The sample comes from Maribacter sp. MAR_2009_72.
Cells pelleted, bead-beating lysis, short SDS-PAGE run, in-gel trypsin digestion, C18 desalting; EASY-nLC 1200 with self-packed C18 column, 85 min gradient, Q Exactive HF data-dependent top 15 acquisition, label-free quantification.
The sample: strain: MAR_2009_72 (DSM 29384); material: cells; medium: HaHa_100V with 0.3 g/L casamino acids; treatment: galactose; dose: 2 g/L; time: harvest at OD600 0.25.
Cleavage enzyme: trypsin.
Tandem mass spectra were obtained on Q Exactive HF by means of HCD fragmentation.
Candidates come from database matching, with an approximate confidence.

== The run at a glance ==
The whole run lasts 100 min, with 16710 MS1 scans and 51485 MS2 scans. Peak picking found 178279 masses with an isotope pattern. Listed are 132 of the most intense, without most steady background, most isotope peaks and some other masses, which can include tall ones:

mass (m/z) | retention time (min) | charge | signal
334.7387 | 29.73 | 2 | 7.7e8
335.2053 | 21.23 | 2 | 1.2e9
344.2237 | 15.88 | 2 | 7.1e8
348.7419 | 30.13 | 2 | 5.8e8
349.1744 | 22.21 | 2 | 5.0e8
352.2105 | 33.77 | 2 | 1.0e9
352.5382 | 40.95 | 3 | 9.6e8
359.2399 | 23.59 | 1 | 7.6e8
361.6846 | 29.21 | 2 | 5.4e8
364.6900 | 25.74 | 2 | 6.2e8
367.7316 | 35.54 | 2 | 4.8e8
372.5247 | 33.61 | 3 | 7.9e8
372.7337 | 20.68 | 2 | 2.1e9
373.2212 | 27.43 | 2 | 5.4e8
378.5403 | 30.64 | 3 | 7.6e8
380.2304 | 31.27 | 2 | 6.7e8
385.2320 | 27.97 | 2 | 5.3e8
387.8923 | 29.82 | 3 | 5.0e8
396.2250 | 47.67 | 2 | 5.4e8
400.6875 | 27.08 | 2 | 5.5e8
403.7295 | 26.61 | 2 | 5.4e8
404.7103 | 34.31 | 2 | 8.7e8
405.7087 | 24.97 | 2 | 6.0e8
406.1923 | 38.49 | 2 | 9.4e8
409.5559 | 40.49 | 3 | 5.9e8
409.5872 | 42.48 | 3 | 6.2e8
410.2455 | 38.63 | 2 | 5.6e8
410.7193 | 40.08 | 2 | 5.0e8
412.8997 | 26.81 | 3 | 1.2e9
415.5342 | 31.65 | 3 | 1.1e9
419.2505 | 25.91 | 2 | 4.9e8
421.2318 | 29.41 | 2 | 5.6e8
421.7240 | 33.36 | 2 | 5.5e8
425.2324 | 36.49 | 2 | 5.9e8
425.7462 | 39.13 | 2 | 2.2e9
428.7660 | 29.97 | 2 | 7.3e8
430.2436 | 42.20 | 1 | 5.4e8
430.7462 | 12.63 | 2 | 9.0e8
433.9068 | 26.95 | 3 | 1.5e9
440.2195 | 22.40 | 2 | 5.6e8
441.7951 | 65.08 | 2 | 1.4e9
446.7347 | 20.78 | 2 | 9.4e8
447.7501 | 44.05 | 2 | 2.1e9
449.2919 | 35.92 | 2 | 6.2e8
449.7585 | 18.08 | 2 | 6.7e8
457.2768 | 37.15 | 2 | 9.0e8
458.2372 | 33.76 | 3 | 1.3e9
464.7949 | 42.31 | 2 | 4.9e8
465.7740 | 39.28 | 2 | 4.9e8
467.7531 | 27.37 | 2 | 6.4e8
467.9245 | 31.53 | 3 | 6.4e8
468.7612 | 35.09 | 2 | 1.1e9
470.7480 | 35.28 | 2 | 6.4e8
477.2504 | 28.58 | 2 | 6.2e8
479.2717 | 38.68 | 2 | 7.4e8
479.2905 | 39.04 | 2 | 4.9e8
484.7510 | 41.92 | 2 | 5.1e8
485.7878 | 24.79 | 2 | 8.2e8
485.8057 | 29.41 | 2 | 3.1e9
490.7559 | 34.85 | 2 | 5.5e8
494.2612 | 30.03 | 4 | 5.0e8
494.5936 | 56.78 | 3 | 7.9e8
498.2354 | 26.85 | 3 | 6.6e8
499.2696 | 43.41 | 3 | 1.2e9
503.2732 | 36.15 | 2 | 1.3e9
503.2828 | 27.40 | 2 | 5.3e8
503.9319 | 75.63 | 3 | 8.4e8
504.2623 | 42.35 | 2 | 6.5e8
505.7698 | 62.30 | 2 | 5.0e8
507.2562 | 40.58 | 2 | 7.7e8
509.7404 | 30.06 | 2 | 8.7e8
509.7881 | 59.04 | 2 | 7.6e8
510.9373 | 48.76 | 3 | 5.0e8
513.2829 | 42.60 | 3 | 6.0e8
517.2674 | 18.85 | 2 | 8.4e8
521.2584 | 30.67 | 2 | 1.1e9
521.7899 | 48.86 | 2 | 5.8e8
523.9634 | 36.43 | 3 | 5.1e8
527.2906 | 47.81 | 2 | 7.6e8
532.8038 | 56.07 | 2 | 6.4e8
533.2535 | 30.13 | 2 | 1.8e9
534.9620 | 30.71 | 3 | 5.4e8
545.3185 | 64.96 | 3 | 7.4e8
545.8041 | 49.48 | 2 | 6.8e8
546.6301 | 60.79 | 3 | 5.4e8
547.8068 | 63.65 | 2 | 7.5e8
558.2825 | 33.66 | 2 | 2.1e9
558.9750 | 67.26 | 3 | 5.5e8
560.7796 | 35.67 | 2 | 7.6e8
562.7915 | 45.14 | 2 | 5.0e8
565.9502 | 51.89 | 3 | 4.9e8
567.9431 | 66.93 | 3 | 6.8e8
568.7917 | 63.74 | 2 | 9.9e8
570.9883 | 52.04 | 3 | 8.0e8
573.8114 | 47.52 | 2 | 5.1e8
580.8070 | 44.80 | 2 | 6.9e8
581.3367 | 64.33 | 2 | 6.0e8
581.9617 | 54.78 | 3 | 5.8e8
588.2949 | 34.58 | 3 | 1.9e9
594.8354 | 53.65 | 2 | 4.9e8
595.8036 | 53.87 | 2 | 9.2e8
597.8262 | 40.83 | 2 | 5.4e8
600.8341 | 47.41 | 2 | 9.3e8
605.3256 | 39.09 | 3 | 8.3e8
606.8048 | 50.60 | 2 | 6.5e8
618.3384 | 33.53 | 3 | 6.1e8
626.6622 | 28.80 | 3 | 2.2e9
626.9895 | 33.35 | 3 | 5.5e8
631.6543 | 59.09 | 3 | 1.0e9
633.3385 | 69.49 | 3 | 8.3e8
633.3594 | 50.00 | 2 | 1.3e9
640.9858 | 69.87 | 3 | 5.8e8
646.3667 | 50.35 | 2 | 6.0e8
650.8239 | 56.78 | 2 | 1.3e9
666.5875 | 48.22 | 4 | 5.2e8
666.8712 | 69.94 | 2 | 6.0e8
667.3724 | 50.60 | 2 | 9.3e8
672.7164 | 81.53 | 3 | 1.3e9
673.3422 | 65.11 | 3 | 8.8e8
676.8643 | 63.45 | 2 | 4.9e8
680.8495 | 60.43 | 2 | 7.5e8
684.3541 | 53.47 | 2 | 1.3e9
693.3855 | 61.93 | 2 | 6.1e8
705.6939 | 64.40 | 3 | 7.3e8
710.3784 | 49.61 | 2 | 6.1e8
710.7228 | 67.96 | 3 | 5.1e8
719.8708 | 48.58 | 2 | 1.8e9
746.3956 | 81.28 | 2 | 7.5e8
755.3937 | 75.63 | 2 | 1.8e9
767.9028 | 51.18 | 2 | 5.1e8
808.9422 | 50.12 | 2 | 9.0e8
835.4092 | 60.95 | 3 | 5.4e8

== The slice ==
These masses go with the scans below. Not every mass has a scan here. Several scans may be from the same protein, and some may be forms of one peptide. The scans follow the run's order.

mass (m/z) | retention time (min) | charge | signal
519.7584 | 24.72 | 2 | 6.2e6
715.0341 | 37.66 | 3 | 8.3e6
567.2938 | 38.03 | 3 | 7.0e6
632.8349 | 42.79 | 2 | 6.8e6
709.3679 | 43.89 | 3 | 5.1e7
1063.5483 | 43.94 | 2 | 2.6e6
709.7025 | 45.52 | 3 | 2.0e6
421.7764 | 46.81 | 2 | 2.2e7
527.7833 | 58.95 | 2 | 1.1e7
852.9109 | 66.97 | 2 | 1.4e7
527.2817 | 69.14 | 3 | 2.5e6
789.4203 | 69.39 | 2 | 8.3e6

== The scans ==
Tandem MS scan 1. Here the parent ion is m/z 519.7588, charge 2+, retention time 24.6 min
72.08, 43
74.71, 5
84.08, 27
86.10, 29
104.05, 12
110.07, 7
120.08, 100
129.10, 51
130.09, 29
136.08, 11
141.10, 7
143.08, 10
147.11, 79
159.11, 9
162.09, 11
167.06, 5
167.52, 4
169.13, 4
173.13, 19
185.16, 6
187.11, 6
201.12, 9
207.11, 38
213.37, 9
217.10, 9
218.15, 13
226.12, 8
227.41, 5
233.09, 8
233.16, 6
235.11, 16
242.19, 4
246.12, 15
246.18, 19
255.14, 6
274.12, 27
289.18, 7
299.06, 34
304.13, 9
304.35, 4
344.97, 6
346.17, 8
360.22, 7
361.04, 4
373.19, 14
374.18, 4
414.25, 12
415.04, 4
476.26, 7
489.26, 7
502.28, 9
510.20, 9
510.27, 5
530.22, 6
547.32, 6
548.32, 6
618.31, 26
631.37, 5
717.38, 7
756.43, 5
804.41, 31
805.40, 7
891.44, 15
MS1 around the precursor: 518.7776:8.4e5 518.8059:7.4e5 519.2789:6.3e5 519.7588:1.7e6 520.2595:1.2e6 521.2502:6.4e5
Candidate peptides:
- FSSVEEAAAK (confident, 99%)
Peaks accounted for: y1 at 147.11 | y2 at 218.15 | y3 at 289.18 | y4 at 360.22 | y5 at 489.26 | y6 at 618.31 | y7 at 717.38 | y8 at 804.41 | y9 at 891.44 | b2 at 235.11 | y1-H2O at 129.10 | y1-NH3 at 130.09 | y2-NH3 at 201.12 | b2-H2O at 217.10 | b3-H2O at 304.13 | a2 at 207.11 | internal-AA at 143.08 | internal-SV-CO at 159.11 | internal-SV at 187.11 | Imm-V at 72.08 | Imm-K-NH3 at 84.08 | Imm-F at 120.08

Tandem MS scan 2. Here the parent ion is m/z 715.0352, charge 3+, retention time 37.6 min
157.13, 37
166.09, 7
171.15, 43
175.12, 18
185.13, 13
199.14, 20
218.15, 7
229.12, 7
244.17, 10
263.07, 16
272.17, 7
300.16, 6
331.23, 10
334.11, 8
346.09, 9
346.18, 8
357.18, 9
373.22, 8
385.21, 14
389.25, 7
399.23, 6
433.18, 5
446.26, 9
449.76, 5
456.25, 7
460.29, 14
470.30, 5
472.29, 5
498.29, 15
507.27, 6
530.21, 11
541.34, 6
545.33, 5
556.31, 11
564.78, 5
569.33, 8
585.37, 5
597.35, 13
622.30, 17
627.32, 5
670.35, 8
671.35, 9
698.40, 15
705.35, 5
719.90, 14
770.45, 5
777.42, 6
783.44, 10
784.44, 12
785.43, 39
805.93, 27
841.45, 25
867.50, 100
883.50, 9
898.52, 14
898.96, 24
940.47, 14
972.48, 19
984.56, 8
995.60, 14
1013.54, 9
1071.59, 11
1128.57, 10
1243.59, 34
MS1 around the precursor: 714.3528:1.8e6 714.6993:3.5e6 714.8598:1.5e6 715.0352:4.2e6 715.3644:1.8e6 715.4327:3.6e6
Candidate peptides:
- VVM[Oxidation]DAGDSENLKPGQIVTPR with an M+1 precursor (confident, 99%)
Peaks accounted for: y1 at 175.12 | y2 at 272.17 | y3 at 373.22 | y4 at 472.29 | y5 at 585.37 | y7 at 770.45 | y8 at 867.50 | y9 at 995.60 | y13++ at 719.90 | y14++ at 777.42 | y15++ at 805.93 | y16++ at 841.45 | y17++ at 898.96 | y18++ at 972.48 | b2 at 199.14 | b3 at 346.18 | a2 at 171.15 | internal-M[Oxidation]D at 263.07 | internal-M[Oxidation]DA at 334.11 | internal-ENL at 357.18 | internal-VM[Oxidation]DA at 433.18

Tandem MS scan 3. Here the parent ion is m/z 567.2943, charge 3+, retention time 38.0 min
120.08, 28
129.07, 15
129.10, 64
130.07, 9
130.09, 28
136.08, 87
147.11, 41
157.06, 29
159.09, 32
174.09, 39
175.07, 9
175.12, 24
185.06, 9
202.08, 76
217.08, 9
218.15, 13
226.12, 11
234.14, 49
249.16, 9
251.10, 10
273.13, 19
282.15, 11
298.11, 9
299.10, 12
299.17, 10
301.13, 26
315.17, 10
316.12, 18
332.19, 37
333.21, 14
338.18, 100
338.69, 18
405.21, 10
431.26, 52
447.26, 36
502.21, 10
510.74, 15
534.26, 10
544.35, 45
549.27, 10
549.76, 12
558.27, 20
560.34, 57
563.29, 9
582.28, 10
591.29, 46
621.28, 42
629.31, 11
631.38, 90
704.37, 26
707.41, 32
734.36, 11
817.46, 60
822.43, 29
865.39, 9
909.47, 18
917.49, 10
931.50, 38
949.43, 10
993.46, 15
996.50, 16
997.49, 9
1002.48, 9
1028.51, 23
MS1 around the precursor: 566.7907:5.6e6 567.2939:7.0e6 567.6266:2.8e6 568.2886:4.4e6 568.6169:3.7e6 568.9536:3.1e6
Candidate peptides:
- GANKGYISSDYLVNAK (confident, 99%)
Peaks accounted for: y1 at 147.11 | y2 at 218.15 | y3 at 332.19 | y4 at 431.26 | y5 at 544.35 | y6 at 707.41 | y7 at 822.43 | y8 at 909.47 | y9 at 996.50 | b2 at 129.07 | b6 at 591.29 | b7 at 704.37 | b10 at 993.46 | y1-H2O at 129.10 | y1-NH3 at 130.09 | y3-NH3 at 315.17 | a6 at 563.29 | Imm-Y at 136.08

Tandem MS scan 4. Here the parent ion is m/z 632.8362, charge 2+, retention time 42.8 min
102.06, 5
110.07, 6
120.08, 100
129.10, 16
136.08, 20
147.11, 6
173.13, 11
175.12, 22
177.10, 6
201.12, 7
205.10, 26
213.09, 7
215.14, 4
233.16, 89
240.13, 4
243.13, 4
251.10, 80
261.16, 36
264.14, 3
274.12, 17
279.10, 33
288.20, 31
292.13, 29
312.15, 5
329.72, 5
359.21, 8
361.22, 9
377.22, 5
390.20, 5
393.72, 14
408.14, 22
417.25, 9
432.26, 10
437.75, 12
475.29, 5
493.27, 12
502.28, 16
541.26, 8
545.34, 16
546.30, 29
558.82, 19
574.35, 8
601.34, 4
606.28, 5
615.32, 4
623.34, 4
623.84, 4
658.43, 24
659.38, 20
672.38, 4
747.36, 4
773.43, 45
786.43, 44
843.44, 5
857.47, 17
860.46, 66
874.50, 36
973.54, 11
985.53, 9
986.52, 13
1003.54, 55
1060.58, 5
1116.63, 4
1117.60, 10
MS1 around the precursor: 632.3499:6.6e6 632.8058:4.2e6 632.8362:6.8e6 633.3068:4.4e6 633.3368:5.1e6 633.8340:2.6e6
Candidate peptides:
- FGSLSNLNASVR (confident, 99%)
Peaks accounted for: y1 at 175.12 | y3 at 361.22 | y4 at 432.26 | y5 at 546.30 | y6 at 659.38 | y8 at 860.46 | y9 at 973.54 | y10 at 1060.58 | y11 at 1117.60 | b2 at 205.10 | b3 at 292.13 | b6 at 606.28 | b3-H2O at 274.12 | a2 at 177.10 | a3 at 264.14 | Imm-F at 120.08
Probably co-isolated: DYEAPDVSAAVK, 2+, precursor 632.81. Ions: y1 at 147.11 | b2 at 279.10 | b3 at 408.14 | y5 at 475.29 | y6 at 574.35 | y8 at 786.43 | y9 at 857.47 | y10 at 986.52

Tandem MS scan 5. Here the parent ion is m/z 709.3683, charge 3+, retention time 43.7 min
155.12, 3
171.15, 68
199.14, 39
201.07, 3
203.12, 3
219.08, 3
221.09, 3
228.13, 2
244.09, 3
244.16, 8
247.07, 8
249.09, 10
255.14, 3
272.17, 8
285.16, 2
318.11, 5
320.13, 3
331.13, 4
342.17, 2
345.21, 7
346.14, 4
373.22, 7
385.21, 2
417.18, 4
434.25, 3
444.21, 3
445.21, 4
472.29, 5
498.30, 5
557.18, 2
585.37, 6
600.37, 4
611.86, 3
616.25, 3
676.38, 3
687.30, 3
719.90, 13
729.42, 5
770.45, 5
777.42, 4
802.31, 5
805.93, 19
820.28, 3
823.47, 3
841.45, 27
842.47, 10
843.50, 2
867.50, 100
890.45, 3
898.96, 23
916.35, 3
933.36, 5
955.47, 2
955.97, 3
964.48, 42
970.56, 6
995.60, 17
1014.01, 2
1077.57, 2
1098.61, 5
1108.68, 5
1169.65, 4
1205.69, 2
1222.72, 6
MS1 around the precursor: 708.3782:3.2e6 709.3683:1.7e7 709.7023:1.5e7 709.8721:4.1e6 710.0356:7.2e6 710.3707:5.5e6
Candidate peptides:
- VVMDAGDSENLKPGQIVTPR (confident, 99%)
Peaks accounted for: y2 at 272.17 | y3 at 373.22 | y4 at 472.29 | y5 at 585.37 | y7 at 770.45 | y8 at 867.50 | y8++ at 434.25 | y9 at 995.60 | y9++ at 498.30 | y10 at 1108.68 | y11 at 1222.72 | y11++ at 611.86 | y12++ at 676.38 | y13++ at 719.90 | y14++ at 777.42 | y15++ at 805.93 | y16++ at 841.45 | y17++ at 898.96 | y18++ at 964.48 | y19++ at 1014.01 | b2 at 199.14 | b4 at 445.21 | y2-NH3 at 255.14 | y4-NH3++ at 228.13 | y11-NH3 at 1205.69 | y17-NH3++ at 890.45 | y18-H2O++ at 955.47 | y18-NH3++ at 955.97 | a2 at 171.15 | internal-MD-CO at 219.08 | internal-EN at 244.09 | internal-MD at 247.07 | internal-MDA at 318.11 | internal-SEN at 331.13 | internal-VMD at 346.14 | internal-VMDA at 417.18 | internal-SENL at 444.21

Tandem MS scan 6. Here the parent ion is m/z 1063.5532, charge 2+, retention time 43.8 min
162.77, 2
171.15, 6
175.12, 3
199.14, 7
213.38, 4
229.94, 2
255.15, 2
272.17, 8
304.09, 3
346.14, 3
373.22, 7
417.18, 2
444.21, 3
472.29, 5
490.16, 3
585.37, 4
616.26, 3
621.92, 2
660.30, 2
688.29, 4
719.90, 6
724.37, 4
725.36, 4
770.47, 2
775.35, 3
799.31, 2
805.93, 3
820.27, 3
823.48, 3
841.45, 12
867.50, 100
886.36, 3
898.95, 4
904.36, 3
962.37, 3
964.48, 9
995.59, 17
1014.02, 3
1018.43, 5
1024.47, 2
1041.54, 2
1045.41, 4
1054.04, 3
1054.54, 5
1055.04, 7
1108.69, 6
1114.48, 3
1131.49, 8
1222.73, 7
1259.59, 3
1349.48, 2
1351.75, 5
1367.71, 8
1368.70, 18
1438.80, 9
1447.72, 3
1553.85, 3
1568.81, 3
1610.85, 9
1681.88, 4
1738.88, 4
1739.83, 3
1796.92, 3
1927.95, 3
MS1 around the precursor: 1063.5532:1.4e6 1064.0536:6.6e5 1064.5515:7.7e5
Same neutral mass as scan 5, at another charge and at about the same time. Shared peaks include scan 5's y10, y11, y13++, y15++, y16++, y17++, y18++ and y19++.
Candidate peptides:
- VVMDAGDSENLKPGQIVTPR (confident, 99%)
Peaks accounted for: y1 at 175.12 | y2 at 272.17 | y3 at 373.22 | y4 at 472.29 | y5 at 585.37 | y8 at 867.50 | y9 at 995.59 | y10 at 1108.69 | y11 at 1222.73 | y12 at 1351.75 | y13 at 1438.80 | y13++ at 719.90 | y14 at 1553.85 | y15 at 1610.85 | y15++ at 805.93 | y16 at 1681.88 | y16++ at 841.45 | y17 at 1796.92 | y17++ at 898.95 | y18 at 1927.95 | y18++ at 964.48 | y19++ at 1014.02 | b2 at 199.14 | b7 at 688.29 | b9 at 904.36 | b10 at 1018.43 | b11 at 1131.49 | b12 at 1259.59 | y2-NH3 at 255.15 | b9-H2O at 886.36 | b11-NH3 at 1114.48 | a2 at 171.15 | a7 at 660.30 | prec-H2O++ at 1054.54 | prec-NH3++ at 1055.04 | internal-VMD at 346.14 | internal-SENL at 444.21

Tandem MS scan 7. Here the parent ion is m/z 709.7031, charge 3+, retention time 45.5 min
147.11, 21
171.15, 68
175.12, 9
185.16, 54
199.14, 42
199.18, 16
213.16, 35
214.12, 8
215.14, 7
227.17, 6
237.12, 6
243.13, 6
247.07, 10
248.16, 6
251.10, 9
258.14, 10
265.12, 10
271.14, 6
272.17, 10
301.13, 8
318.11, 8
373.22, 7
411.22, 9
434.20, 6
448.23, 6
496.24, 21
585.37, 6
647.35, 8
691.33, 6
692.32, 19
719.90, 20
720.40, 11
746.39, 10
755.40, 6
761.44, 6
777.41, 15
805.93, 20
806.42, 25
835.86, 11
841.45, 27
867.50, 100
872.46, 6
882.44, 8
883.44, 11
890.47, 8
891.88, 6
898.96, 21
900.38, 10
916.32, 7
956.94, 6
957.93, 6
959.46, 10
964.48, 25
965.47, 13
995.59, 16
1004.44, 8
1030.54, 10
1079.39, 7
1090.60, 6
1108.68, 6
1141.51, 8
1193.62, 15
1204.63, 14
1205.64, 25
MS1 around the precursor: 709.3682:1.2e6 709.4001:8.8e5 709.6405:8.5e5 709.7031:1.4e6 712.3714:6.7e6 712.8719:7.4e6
Candidate peptides:
- VVMDAGDSENLKPGQIVTPR with an M+1 precursor (confident, 99%)
Peaks accounted for: y1 at 175.12 | y2 at 272.17 | y3 at 373.22 | y5 at 585.37 | y8 at 867.50 | y9 at 995.59 | y10 at 1108.68 | y13++ at 719.90 | y14++ at 777.41 | y15++ at 805.93 | y16++ at 841.45 | y17++ at 898.96 | y18++ at 964.48 | b2 at 199.14 | a2 at 171.15 | internal-IV-CO at 185.16 | internal-IV at 213.16 | internal-MD at 247.07 | internal-MDA at 318.11 | y15++ 13C at 806.42

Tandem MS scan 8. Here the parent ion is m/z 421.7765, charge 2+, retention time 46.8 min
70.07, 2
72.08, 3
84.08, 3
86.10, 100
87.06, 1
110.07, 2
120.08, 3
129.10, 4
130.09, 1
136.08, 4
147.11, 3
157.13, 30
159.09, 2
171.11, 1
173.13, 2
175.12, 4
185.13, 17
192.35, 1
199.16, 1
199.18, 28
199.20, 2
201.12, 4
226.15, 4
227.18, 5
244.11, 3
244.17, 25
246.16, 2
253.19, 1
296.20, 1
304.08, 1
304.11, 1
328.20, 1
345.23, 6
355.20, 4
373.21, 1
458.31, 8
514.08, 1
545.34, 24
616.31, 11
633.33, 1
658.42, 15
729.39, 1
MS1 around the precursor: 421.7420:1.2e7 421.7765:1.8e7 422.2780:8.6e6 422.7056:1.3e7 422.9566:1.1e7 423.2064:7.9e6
Candidate peptides:
- ALLSIVAR (confident, 99%)
Peaks accounted for: y1 at 175.12 | y2 at 246.16 | y3 at 345.23 | y4 at 458.31 | y5 at 545.34 | y6 at 658.42 | b2 at 185.13 | y3-NH3 at 328.20 | a2 at 157.13 | internal-VA at 171.11 | internal-LS-CO at 173.13 | internal-LL-CO at 199.18 | internal-LS at 201.12 | internal-LL at 227.18 | Imm-V at 72.08 | Imm-L/I at 86.10

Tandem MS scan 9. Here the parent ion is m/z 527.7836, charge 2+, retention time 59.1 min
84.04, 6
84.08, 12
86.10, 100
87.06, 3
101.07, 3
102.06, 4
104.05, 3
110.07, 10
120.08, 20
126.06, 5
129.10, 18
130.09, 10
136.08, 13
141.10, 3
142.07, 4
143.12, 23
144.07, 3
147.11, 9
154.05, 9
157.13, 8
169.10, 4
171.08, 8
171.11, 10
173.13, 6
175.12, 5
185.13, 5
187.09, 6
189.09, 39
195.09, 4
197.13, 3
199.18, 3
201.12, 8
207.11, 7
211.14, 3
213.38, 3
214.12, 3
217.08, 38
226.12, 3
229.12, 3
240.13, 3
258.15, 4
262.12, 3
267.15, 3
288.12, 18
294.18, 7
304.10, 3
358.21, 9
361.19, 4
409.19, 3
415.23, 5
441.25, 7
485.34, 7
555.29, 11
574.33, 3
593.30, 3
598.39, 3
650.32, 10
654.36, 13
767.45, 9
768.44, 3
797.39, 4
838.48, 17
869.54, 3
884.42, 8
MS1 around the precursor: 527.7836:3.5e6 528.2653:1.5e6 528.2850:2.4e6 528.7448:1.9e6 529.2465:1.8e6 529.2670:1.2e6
Candidate peptides:
- SEALVNFFK (confident, 99%)
Peaks accounted for: y1 at 147.11 | y2 at 294.18 | y3 at 441.25 | y4 at 555.29 | y5 at 654.36 | y6 at 767.45 | y7 at 838.48 | b2 at 217.08 | b3 at 288.12 | y1-H2O at 129.10 | y1-NH3 at 130.09 | a2 at 189.09 | internal-AL-CO at 157.13 | internal-AL at 185.13 | internal-VN at 214.12 | internal-NF at 262.12 | internal-VNF at 361.19 | internal-NFF at 409.19 | Imm-E-H2O at 84.04 | Imm-K-NH3 at 84.08 | Imm-L/I at 86.10 | Imm-N at 87.06 | Imm-E at 102.06 | Imm-F at 120.08

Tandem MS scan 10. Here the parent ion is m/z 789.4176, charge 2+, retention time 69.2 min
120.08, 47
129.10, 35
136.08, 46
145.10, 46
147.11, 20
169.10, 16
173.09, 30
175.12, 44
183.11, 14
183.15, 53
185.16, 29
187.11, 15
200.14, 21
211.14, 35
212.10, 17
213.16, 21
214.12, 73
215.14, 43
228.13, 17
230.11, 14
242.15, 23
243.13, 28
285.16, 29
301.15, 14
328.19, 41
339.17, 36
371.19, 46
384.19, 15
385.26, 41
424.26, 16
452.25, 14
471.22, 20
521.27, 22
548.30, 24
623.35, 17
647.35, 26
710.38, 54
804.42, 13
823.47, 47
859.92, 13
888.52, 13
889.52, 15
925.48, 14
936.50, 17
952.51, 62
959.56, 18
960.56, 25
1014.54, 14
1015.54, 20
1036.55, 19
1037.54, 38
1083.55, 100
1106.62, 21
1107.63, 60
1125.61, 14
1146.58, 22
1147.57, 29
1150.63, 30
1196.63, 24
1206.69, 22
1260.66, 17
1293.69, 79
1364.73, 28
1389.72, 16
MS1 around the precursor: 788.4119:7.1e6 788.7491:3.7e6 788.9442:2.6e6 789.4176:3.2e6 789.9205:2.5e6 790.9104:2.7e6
Candidate peptides:
- VNAPIMEISSTFIR (probable, 90%)
Source protein: Probable nicotinate-nucleotide adenylyltransferase (nadD, A0A1H4LLR9, Maribacter dokdonensis)
Peaks accounted for: y1 at 175.12 | y5 at 623.35 | y6 at 710.38 | y7 at 823.47 | y8 at 952.51 | y9 at 1083.55 | y10 at 1196.63 | y11 at 1293.69 | y11++ at 647.35 | y12 at 1364.73 | b2 at 214.12 | b3 at 285.16 | Imm-F at 120.08

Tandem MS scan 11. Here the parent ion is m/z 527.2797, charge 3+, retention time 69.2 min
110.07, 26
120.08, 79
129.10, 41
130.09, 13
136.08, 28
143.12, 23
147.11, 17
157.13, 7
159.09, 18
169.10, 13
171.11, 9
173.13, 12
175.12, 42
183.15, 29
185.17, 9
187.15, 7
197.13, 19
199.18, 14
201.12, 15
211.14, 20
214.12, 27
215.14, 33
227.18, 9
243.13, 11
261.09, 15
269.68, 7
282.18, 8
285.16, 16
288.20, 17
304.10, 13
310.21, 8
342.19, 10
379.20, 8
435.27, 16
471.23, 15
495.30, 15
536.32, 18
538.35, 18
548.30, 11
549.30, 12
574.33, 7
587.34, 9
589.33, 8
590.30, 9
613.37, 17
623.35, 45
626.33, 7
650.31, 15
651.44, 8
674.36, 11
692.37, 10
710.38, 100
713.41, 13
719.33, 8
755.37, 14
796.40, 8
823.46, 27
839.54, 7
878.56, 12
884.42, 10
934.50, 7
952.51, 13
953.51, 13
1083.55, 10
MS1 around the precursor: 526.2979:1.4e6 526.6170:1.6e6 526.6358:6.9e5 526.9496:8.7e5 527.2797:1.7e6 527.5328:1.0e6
Candidate peptides:
- VNAPIMEISSTFIR with an M+2 precursor (probable, 90%)
Source protein: Probable nicotinate-nucleotide adenylyltransferase (nadD, A0A1H4LLR9, Maribacter dokdonensis)
Peaks accounted for: y1 at 175.12 | y2 at 288.20 | y3 at 435.27 | y4 at 536.32 | y5 at 623.35 | y6 at 710.38 | y7 at 823.46 | y8 at 952.51 | y9 at 1083.55 | b2 at 214.12 | b3 at 285.16 | b5 at 495.30 | b6 at 626.33 | b7 at 755.37 | y6-H2O at 692.37 | y8-H2O at 934.50 | y12-NH3++ at 674.36 | internal-AP at 169.10 | internal-IS-CO at 173.13 | internal-PI-CO at 183.15 | internal-IS at 201.12 | internal-PI at 211.14 | internal-EI-CO at 215.14 | internal-EI at 243.13 | internal-ME at 261.09 | internal-API at 282.18 | internal-PIM at 342.19 | internal-PIME at 471.23 | Imm-F at 120.08 | y8 13C at 953.51

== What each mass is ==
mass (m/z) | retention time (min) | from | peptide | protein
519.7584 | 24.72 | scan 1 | FSSVEEAAAK | -
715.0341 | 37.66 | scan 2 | VVM[Oxidation]DAGDSENLKPGQIVTPR with an M+1 precursor | -
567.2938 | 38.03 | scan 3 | GANKGYISSDYLVNAK | -
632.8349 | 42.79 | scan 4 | FGSLSNLNASVR | -
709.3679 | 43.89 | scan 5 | VVMDAGDSENLKPGQIVTPR | -
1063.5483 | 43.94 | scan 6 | VVMDAGDSENLKPGQIVTPR | -
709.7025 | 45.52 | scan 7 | VVMDAGDSENLKPGQIVTPR with an M+1 precursor | -
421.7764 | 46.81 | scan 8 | ALLSIVAR | -
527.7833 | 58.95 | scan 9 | SEALVNFFK | -
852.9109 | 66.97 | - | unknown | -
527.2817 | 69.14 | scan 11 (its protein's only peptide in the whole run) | VNAPIMEISSTFIR with an M+2 precursor | nadD (rests on one peptide)
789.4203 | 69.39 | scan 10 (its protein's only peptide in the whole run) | VNAPIMEISSTFIR | nadD (rests on one peptide)